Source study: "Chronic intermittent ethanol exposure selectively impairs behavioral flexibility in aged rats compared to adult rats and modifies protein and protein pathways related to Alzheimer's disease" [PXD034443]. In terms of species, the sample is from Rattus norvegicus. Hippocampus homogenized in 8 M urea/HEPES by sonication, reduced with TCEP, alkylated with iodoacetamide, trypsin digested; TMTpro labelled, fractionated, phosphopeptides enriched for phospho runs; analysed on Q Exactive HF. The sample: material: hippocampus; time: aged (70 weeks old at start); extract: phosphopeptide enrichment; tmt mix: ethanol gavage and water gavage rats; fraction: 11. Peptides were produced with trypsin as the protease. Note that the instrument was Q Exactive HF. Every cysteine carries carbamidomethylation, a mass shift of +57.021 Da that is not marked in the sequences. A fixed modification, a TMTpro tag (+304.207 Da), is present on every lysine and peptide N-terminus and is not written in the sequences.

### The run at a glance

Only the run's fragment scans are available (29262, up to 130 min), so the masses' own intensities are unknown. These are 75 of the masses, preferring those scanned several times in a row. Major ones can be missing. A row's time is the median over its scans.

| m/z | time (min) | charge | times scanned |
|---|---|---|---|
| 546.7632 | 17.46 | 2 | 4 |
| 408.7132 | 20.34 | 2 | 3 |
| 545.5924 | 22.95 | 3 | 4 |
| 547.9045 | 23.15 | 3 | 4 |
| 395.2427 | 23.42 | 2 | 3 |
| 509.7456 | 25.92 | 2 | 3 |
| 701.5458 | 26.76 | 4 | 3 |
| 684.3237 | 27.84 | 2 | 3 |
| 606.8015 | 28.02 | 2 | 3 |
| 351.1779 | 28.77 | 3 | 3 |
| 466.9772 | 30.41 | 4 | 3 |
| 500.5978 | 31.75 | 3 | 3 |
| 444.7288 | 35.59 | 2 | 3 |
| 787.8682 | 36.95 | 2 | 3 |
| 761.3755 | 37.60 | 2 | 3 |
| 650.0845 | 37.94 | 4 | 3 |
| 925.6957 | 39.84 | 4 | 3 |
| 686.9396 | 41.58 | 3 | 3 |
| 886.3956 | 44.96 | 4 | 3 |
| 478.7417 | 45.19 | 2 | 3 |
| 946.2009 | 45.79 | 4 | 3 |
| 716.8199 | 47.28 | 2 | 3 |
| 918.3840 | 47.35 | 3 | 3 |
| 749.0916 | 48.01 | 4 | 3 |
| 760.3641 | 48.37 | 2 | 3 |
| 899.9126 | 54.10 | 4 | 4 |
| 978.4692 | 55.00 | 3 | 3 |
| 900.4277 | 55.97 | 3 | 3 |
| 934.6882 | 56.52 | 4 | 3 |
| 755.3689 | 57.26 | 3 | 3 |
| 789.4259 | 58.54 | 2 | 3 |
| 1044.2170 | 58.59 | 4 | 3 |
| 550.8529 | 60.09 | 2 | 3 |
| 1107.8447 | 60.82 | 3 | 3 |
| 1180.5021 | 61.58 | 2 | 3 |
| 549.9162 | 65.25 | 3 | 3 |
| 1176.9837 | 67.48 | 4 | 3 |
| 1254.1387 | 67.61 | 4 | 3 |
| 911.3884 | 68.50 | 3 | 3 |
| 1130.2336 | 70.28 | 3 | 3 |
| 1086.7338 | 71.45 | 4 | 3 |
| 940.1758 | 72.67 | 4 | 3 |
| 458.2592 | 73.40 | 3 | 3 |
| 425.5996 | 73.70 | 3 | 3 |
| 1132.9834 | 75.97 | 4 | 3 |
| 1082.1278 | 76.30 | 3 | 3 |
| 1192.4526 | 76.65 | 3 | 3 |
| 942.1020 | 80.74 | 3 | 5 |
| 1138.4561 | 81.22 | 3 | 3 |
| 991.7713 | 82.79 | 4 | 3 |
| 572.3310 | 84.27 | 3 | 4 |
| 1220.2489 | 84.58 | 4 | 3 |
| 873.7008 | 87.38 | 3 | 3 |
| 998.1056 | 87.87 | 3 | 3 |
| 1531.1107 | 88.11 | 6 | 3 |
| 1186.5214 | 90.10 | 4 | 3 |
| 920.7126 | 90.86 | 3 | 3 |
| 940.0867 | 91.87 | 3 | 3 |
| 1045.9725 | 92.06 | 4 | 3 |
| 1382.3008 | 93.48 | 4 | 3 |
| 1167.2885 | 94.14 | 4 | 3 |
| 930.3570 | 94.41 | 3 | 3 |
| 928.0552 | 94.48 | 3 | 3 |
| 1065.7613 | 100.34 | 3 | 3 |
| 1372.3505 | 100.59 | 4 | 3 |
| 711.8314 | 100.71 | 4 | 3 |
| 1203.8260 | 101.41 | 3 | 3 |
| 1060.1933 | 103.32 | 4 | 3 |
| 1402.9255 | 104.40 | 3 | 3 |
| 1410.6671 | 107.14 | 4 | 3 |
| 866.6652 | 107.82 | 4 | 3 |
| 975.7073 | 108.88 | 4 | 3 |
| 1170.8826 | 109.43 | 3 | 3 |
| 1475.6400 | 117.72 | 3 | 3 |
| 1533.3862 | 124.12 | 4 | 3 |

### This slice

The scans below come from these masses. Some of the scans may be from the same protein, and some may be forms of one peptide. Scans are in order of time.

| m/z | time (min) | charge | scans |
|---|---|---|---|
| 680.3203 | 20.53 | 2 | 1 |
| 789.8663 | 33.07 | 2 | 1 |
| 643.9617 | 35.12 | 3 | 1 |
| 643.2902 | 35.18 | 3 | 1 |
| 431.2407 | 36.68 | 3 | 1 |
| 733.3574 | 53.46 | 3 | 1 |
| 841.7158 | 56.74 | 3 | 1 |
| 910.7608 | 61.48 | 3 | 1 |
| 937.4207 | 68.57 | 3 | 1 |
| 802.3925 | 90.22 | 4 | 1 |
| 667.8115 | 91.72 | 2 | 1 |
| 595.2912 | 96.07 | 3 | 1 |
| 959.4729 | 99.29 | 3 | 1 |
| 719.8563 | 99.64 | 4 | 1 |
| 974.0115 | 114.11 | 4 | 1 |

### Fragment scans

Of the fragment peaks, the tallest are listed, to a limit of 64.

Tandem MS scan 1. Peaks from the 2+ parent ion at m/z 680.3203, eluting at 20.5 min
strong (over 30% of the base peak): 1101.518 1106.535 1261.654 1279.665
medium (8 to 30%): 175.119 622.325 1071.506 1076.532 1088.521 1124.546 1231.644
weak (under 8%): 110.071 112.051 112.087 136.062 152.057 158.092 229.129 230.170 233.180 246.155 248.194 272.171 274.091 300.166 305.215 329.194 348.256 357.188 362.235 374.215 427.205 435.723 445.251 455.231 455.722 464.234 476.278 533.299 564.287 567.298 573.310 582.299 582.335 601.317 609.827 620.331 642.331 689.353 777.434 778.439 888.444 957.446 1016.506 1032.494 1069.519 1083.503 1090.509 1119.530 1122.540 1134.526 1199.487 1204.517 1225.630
Best candidate: GNGSS(ph)QAGAAR
Reliability: 0.90
Protein: Ras-related protein Rab-21 (Rab21, Q6AXT5)
Fragment ions:
y1 +R	175.12
y2 +A	246.16
y4 +GA	374.22
y5 +A	445.25
y6 +Q	573.31
b1 +G	362.24
b2 +N	476.28
b3 +G	533.30
b4 +S	620.33
y1-NH3	158.09
y2-NH3	229.13
y3-NH3	300.17
y4-NH3	357.19
y7-H3PO4	642.33
b5-H3PO4	689.35
b7-H3PO4	888.44
b9-H3PO4	1016.51
imm. R-NH3	112.09
intact tag	305.22

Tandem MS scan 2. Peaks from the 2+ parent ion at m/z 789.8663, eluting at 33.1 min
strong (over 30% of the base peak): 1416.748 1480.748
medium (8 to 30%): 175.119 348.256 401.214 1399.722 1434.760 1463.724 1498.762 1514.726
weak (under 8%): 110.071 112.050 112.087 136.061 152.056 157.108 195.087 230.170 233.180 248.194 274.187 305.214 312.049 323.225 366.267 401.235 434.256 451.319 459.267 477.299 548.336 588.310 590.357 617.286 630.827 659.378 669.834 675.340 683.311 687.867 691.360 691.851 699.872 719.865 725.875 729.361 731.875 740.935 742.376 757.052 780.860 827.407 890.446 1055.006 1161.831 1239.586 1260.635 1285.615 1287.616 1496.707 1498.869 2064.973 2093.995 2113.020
Best candidate: ERS(ph)M(ox)SENAVR
Reliability: 0.85
Protein: Mitochondrial fission factor (Mff, A0A0G2K2M2)
Fragment ions:
y1 +R	175.12
y2 +V	274.19
y4 +NA	459.27
y5 +E	588.31
y6 +S	675.34
b1 +E	434.26
b2 +R	590.36
y1-H2O	157.11
b3-H3PO4	659.38
a3	729.36
p-H2O^2+	780.86
imm. R-NH3	112.09
intact tag	305.21

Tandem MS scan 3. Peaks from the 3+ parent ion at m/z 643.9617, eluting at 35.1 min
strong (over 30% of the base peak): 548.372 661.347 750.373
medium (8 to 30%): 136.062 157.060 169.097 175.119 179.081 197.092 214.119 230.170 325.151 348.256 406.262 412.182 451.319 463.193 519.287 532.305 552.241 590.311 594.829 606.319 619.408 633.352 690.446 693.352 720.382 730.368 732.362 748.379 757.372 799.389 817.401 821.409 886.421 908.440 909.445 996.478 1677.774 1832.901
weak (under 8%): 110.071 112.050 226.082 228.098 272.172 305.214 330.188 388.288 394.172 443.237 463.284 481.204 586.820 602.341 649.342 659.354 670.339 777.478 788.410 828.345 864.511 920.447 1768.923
Best candidate: TGS(ph)ESSSSAGSSGSLSR picked at isotope +2
Reliability: 0.95
Protein: cAMP regulated phosphoprotein 21 (Arpp21, A0A0G2JVX9)
Fragment ions:
y1 +R	175.12
y5	519.29
y6 +S	606.32
y7 +S	693.35
y8 +G	750.37
y9 +A	821.41
y10 +S	908.44
b1 +T	406.26
b2 +G	463.28
y8-H2O	732.36
b3-H3PO4	532.31
b4-H3PO4	661.35
b5-H3PO4	748.38
b5-H2O	828.35
intact tag	305.21
y10 M+1	909.45

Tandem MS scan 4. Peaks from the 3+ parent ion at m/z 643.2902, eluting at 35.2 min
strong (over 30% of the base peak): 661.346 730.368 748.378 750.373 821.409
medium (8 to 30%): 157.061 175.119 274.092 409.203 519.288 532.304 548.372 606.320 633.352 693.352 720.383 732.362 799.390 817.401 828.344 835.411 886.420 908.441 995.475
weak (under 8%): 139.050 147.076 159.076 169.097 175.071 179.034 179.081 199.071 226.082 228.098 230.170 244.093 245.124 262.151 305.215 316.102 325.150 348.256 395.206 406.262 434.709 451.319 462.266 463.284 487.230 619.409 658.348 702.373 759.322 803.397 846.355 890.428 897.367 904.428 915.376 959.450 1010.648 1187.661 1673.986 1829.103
Best candidate: TGS(ph)ESSSSAGSSGSLSR
Reliability: 0.99
Protein: cAMP regulated phosphoprotein 21 (Arpp21, A0A0G2JVX9)
Fragment ions:
y1 +R	175.12
y2 +S	262.15
y4 +SL	462.27
y5 +G	519.29
y6 +S	606.32
y7 +S	693.35
y8 +G	750.37
y9 +A	821.41
y10 +S	908.44
y11 +S	995.48
b1 +T	406.26
b2 +G	463.28
b4 +S(ph)E	759.32
b5 +S	846.36
y2-NH3	245.12
y8-H2O	732.36
y9-H2O	803.40
y10-H2O	890.43
b3-H3PO4	532.30
b4-H3PO4	661.35
b5-H3PO4	748.38
b5-H2O	828.34
b6-H3PO4	835.41
b6-H2O	915.38
internal SS-CO	147.08
internal SS-H2O	157.06
internal SA	159.08
internal SS	175.07
intact tag	305.22

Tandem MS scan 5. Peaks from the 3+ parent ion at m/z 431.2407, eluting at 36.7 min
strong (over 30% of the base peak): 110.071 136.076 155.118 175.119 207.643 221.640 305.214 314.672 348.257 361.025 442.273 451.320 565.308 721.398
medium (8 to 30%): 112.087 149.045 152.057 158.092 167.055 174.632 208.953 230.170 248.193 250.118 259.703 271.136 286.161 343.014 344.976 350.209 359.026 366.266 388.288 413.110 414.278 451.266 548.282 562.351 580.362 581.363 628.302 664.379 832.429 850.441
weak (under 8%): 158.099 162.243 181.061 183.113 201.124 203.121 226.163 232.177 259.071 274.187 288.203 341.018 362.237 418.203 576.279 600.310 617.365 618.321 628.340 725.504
Best candidate: HEGVNYIR
Reliability: 0.99
Protein: Junctional adhesion molecule C (Jam3, Q68FQ2)
Fragment ions:
y1 +R	175.12
y2 +I	288.20
y3 +Y	451.27
y4 +N	565.31
y5 +V	664.38
y6 +G	721.40
y7 +E	850.44
b1 +H	442.27
b1^2+	221.64
b2^2+ +E	286.16
b3 +G	628.34
b3^2+	314.67
y1-NH3	158.09
y4-NH3	548.28
y7-H2O	832.43
a1	414.28
imm. H	110.07
imm. R-NH3	112.09
imm. Y	136.08
intact tag	305.21

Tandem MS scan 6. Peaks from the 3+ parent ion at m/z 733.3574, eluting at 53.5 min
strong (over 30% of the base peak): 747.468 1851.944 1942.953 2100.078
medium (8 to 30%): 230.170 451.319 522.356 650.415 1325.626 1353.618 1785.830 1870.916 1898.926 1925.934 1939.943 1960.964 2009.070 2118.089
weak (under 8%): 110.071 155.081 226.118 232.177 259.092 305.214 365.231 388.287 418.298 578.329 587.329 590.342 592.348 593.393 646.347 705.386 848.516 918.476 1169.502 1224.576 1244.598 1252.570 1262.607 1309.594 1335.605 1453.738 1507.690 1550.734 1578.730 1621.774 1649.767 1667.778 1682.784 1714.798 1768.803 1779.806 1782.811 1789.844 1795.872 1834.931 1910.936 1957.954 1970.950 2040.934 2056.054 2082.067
Best candidate: LCS(ph)RDSSCTPGAAK
Reliability: 0.70
Could also be: LCSRDS(ph)SCTPGAAK (prob. 0.15); LCSRDSS(ph)CTPGAAK (prob. 0.10)
The doubt is over which residue is modified.
Protein: Potassium/sodium hyperpolarization-activated cyclic nucleotide-gated channel 2 (Hcn2, Q9JKA9)
Fragment ions, taking the likeliest candidate:
y1 +K	451.32
y2 +A	522.36
y3 +A	593.39
y4 +G	650.42
y5 +P	747.47
y6 +T	848.52
y11	1453.74
b1 +L	418.30
b2 +C	578.33
y13-H3PO4	1682.78
b5-H3PO4	918.48
b8-H3PO4	1252.57
b9-H3PO4	1353.62
b11-H3PO4	1507.69
b12-H3PO4	1578.73
b13-H3PO4	1649.77
intact tag	305.21

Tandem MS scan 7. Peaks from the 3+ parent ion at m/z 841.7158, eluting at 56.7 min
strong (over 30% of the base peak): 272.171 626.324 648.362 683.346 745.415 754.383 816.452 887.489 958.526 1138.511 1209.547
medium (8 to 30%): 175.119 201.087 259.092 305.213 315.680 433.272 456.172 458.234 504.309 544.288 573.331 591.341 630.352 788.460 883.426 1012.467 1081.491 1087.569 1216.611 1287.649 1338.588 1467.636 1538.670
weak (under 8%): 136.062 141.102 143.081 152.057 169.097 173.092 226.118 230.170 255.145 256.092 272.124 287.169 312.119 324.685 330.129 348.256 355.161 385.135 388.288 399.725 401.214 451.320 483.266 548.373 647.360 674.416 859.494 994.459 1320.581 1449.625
Best candidate: GAASGPAAAEEAGS(ph)EEAGPAGEPR
Reliability: 0.99
Protein: Potassium/sodium hyperpolarization-activated cyclic nucleotide-gated channel 2 (Hcn2, Q9JKA9)
Fragment ions:
y1 +R	175.12
y2 +P	272.17
y3 +E	401.21
y4 +G	458.23
y6 +PA	626.32
y7 +G	683.35
y8 +A	754.38
y9 +E	883.43
y10 +E	1012.47
b2 +GA	433.27
b3 +A	504.31
b4 +S	591.34
b5 +G	648.36
b6 +P	745.42
b7 +A	816.45
b8 +A	887.49
b9 +A	958.53
b10 +E	1087.57
b11 +E	1216.61
b12 +A	1287.65
y2-NH3	255.15
y10-H2O	994.46
y11-H3PO4	1081.49
y12-H3PO4	1138.51
y13-H3PO4	1209.55
y14-H3PO4	1338.59
y15-H3PO4	1467.64
y16-H3PO4	1538.67
b4-H2O	573.33
b5-H2O	630.35
a7	788.46
a8	859.49
internal PA-CO	141.10
internal AA	143.08
internal PA	169.10
internal AE-CO	173.09
internal AE	201.09
internal GPA	226.12
internal EE	259.09
internal AAE	272.12
internal AEE-H2O	312.12
internal AEE	330.13
internal EAGP	355.16
intact tag	305.21

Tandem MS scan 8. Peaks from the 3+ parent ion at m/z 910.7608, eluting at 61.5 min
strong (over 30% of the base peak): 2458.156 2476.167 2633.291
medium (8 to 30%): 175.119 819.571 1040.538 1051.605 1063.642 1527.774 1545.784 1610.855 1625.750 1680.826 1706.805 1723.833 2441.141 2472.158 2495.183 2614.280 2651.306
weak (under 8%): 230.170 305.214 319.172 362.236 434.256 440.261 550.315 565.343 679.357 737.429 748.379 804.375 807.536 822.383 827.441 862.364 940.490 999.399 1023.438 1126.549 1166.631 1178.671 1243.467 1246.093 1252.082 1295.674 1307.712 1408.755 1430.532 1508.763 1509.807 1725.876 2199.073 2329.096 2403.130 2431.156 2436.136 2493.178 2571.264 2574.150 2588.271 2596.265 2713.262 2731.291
Best candidate: GSTES(ph)CNTTTEDEDLKVR
Reliability: 0.95
Protein: Calcium/calmodulin-dependent protein kinase type II subunit gamma (Camk2g, P11730)
Fragment ions:
y1 +R	175.12
y4 +LKV	819.57
y6 +ED	1063.64
y7 +D	1178.67
y8 +E	1307.71
y9 +T	1408.76
y10 +T	1509.81
y11 +T	1610.86
b1 +G	362.24
b3 +ST	550.32
b4 +E	679.36
b5-H3PO4	748.38
intact tag	305.21

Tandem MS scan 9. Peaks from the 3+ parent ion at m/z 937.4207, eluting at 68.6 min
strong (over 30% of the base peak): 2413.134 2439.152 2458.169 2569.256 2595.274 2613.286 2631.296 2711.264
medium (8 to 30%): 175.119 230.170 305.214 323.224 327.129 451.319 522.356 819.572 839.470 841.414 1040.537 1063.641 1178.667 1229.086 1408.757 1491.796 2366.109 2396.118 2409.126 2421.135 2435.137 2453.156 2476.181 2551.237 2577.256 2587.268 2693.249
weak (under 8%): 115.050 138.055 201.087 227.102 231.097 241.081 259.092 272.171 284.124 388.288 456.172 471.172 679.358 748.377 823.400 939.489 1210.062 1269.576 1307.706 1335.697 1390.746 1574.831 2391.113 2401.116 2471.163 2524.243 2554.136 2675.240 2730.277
Relative to scan 8, this peptide measures about 79.98 Da heavier. Shared peaks include that scan's b4, y1, y4, y6, y7, y8 and y9.
Best candidate: GSTES(ph)CNTT(ph)TEDEDLKVR
Reliability: 0.65
Could also be: GSTES(ph)CNTTT(ph)EDEDLKVR (prob. 0.10); GSTES(ph)CNT(ph)TTEDEDLKVR (prob. 0.05)
The doubt is over which residue is modified.
Protein: Calcium/calmodulin-dependent protein kinase type II subunit gamma (Camk2g, P11730)
Fragment ions, taking the likeliest candidate:
y1 +R	175.12
y4 +LKV	819.57
y6 +ED	1063.64
y7 +D	1178.67
y8 +E	1307.71
y9 +T	1408.76
b4	679.36
y9-H2O	1390.75
y10-H3PO4	1491.80
b5-H3PO4	748.38
b17-H3PO4^2+	1269.58
intact tag	305.21

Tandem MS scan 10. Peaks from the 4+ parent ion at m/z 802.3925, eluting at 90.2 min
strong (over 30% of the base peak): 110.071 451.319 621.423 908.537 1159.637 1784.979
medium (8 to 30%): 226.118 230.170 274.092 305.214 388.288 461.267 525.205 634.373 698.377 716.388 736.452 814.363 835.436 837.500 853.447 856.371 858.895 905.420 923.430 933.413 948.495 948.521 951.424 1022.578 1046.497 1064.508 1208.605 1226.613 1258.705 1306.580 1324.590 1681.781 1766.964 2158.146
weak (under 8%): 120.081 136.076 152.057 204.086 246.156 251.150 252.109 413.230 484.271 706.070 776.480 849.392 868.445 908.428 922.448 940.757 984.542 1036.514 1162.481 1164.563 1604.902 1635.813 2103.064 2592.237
Best candidate: SS(ph)SS(ph)VHLMEPQTTVVHNATDGIK
Reliability: 0.30
Could also be: S(ph)SSS(ph)VHLMEPQTTVVHNATDGIK (prob. 0.25); SS(ph)S(ph)SVHLMEPQTTVVHNATDGIK (prob. 0.15); SSS(ph)S(ph)VHLMEPQTTVVHNATDGIK (prob. 0.15)
The doubt is over which residue is modified.
Protein: Calcium/calmodulin-dependent protein kinase type II subunit gamma (Camk2g, P11730)
Fragment ions, taking the likeliest candidate:
y1 +K	451.32
y3 +GI	621.42
y4 +D	736.45
y5 +T	837.50
y6 +A	908.54
y7 +N	1022.58
y8 +H	1159.64
y9 +V	1258.71
y14	1784.98
y17 +LME	2158.15
b6^2+	525.21
b7 +L	1162.48
y14-H2O	1766.96
b2-H3PO4	461.27
b5-H3PO4	814.36
b6-H3PO4	951.42
b7-H3PO4	1064.51
b9-H3PO4	1324.59
internal PQ	226.12
internal HL	251.15
internal HN	252.11
imm. H	110.07
intact tag	305.21

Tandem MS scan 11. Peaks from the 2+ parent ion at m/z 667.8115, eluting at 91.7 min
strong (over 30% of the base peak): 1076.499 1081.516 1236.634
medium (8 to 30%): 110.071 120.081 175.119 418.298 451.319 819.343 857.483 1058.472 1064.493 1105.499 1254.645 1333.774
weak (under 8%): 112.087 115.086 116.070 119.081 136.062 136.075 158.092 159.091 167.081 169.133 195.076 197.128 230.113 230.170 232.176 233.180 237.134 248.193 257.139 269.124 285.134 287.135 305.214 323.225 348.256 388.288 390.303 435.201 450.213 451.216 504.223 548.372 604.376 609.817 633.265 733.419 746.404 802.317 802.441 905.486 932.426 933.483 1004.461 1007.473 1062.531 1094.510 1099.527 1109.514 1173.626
Best candidate: LWES(ph)MER
Reliability: 0.90
Protein: Pleckstrin homology-like domain, family B, member 1 (Phldb1, A0ABK0LXJ5)
Fragment ions:
y1 +R	175.12
y3 +ME	435.20
b1 +L	418.30
b2 +W	604.38
b3 +E	733.42
y1-NH3	158.09
y2-NH3	287.14
y4-H3PO4	504.22
y5-H3PO4	633.27
y6-H3PO4	819.34
b4-H3PO4	802.44
b5-H3PO4	933.48
b6-H3PO4	1062.53
a1	390.30
imm. R-NH3	112.09
imm. W	159.09
intact tag	305.21

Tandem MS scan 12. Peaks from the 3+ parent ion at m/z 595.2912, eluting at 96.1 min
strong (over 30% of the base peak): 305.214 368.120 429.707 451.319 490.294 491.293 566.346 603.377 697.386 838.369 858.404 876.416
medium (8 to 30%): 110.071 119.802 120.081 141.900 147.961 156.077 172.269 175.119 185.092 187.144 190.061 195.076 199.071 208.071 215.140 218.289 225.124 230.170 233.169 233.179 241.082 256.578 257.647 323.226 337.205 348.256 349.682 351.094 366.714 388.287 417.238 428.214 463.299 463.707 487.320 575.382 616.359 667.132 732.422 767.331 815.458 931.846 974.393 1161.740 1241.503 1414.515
Best candidate: WS(ph)SNDLMDK
Reliability: 0.55
Could also be: WSS(ph)NDLMDK (prob. 0.40)
The doubt is over which residue is modified.
Protein: Phosphatidylinositol transfer protein, membrane-associated 2 (Pitpnm2, A0A8I6AUE0)
Fragment ions, taking the likeliest candidate:
y1 +K	451.32
y2 +D	566.35
y3 +M	697.39
b1 +W	491.29
b5	974.39
b5-H3PO4	876.42
a1	463.30
intact tag	305.21

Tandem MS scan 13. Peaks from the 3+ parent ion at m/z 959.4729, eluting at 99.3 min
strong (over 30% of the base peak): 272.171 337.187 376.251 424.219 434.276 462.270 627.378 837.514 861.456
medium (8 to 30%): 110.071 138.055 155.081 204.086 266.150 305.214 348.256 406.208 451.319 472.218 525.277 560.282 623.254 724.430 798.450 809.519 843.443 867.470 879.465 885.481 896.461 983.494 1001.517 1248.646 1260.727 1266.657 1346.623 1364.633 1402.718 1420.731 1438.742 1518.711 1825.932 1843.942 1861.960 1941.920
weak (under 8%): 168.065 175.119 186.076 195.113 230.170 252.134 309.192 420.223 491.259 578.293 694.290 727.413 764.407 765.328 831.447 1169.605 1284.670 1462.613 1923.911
Best candidate: APPGPLPPAASPGPPAAS(ph)PPAAPSS(ph)PR
Reliability: 0.90
Could also be: APPGPLPPAASPGPPAAS(ph)PPAAPS(ph)SPR (prob. 0.05)
The doubt is over which residue is modified.
Protein: Potassium/sodium hyperpolarization-activated cyclic nucleotide-gated channel 2 (Hcn2, Q9JKA9)
Fragment ions, taking the likeliest candidate:
y1 +R	175.12
y2 +P	272.17
y5 +PSS(ph)	623.25
y6 +A	694.29
y7 +A	765.33
y14	1462.61
b1 +A	376.25
b4 +PPG	627.38
b5 +P	724.43
b6 +L	837.51
b11	1260.73
y5-H3PO4	525.28
y8-H3PO4	764.41
y9-H3PO4	861.46
y14-H3PO4	1364.63
y16-H3PO4	1518.71
y21-H3PO4	1941.92
a1	348.26
a6	809.52
internal PG	155.08
internal PP	195.11
internal PPG	252.13
internal PPA	266.15
internal PPAA	337.19
internal PGPPA	420.22
internal PPAAS	424.22
internal PPGPL	462.27
internal PGPPAA	491.26
intact tag	305.21

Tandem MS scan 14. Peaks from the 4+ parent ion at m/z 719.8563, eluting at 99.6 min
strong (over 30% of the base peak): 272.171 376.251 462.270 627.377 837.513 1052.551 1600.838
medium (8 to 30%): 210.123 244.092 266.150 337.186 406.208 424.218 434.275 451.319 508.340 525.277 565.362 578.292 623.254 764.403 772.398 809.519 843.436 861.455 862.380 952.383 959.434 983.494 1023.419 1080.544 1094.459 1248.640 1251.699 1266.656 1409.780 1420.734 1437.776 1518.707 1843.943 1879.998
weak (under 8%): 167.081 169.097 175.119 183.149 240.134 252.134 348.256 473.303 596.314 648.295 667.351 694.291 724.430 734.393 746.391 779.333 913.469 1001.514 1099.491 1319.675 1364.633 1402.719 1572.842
Same neutral mass as scan 13, at another charge and at about the same time. Recurring here: that scan's b1, b4, b5, b6, y1, y2, y5 and y6.
Best candidate: APPGPLPPAASPGPPAAS(ph)PPAAPSS(ph)PR
Reliability: 0.80
Could also be: APPGPLPPAASPGPPAAS(ph)PPAAPS(ph)SPR (prob. 0.15)
The doubt is over which residue is modified.
Protein: Potassium/sodium hyperpolarization-activated cyclic nucleotide-gated channel 2 (Hcn2, Q9JKA9)
Fragment ions, taking the likeliest candidate:
y1 +R	175.12
y2 +P	272.17
y5 +PSS(ph)	623.25
y6 +A	694.29
y8 +PA	862.38
y9 +P	959.43
b1 +A	376.25
b2 +P	473.30
b4 +PG	627.38
b5 +P	724.43
b6 +L	837.51
y5-H3PO4	525.28
y6-H3PO4	596.31
y7-H3PO4	667.35
y8-H3PO4	764.40
y9-H3PO4	861.46
y11-H3PO4	1099.49
y14-H3PO4	1364.63
y16-H3PO4	1518.71
a1	348.26
a6	809.52
internal PA	169.10
internal PAA	240.13
internal PPG	252.13
internal PPA	266.15
internal PPAA	337.19
internal PPAAS	424.22
internal PPGPL	462.27

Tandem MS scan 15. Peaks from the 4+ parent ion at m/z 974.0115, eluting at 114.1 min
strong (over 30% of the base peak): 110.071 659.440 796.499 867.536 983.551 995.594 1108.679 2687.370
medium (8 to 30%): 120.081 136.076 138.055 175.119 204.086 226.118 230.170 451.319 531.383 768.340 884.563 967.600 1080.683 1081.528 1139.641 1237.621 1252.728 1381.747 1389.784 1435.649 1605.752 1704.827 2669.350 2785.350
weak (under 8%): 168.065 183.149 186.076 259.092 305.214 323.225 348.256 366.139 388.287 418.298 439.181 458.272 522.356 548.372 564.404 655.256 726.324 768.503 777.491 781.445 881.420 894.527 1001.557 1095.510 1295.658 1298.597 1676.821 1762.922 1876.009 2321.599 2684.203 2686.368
Best candidate: LIQHAQIPPEDSEIITNMAHLGVPIVTDS(ph)TLR
Reliability: 0.65
Could also be: LIQHAQIPPEDSEIITNMAHLGVPIVTDST(ph)LR (prob. 0.25); LIQHAQIPPEDSEIITNMAHLGVPIVT(ph)DSTLR (prob. 0.10)
The doubt is over which residue is modified.
Protein: Syntaxin-binding protein 1 (Stxbp1, P61765)
Fragment ions, taking the likeliest candidate:
y1 +R	175.12
y9	1081.53
y11 +GV	1237.62
y25	2785.35
b1 +L	418.30
b2 +I	531.38
b3 +Q	659.44
b4 +H	796.50
b5 +A	867.54
b6 +Q	995.59
b7 +I	1108.68
b13	1762.92
b14 +I	1876.01
y4-H3PO4	458.27
y9-H3PO4	983.55
y11-H3PO4	1139.64
y12-H3PO4	1252.73
y13-H3PO4	1389.78
y24-H3PO4^2+	1295.66
y25-H3PO4	2687.37
a4	768.50
a6	967.60
a7	1080.68
internal PPED	439.18
internal PPEDSE	655.26
imm. H	110.07
intact tag	305.21

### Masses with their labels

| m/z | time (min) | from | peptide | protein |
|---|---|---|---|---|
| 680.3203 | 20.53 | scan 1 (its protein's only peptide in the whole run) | GNGSS(ph)QAGAAR | Rab21 (rests on one peptide) |
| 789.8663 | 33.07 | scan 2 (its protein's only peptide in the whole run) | ERS(ph)M(ox)SENAVR | Mff (rests on one peptide) |
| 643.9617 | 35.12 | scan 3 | TGS(ph)ESSSSAGSSGSLSR picked at isotope +2 | Arpp21 |
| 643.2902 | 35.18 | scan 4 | TGS(ph)ESSSSAGSSGSLSR | Arpp21 |
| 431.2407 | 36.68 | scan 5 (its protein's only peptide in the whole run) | HEGVNYIR | Jam3 (rests on one peptide) |
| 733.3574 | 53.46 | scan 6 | LCS(ph)RDSSCTPGAAK (site uncertain) | Hcn2 |
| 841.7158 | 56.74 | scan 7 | GAASGPAAAEEAGS(ph)EEAGPAGEPR | Hcn2 |
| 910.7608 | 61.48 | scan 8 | GSTES(ph)CNTTTEDEDLKVR | Camk2g |
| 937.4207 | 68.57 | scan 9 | GSTES(ph)CNTT(ph)TEDEDLKVR (site uncertain) | Camk2g |
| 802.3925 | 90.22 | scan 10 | SS(ph)SS(ph)VHLMEPQTTVVHNATDGIK (site uncertain) | Camk2g |
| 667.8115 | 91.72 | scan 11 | LWES(ph)MER | Phldb1 |
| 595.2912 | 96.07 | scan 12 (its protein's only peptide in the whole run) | WS(ph)SNDLMDK (site uncertain) | Pitpnm2 (rests on one peptide) |
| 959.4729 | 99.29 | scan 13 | APPGPLPPAASPGPPAAS(ph)PPAAPSS(ph)PR (site uncertain) | Hcn2 |
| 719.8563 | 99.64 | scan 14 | APPGPLPPAASPGPPAAS(ph)PPAAPSS(ph)PR (site uncertain) | Hcn2 |
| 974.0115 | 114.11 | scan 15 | LIQHAQIPPEDSEIITNMAHLGVPIVTDS(ph)TLR (site uncertain) | Stxbp1 |

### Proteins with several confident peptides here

- Scans 6, 7, 13 and 14: 3 peptides of Potassium/sodium hyperpolarization-activated cyclic nucleotide-gated channel 2 (Hcn2, Q9JKA9). These scans cover residues 62-75, 106-129 and 733-759 of its 863 residues.
- Scans 8, 9 and 10: 2 peptides of Calcium/calmodulin-dependent protein kinase type II subunit gamma (Camk2g, P11730). These scans cover residues 355-395 of its 527 residues.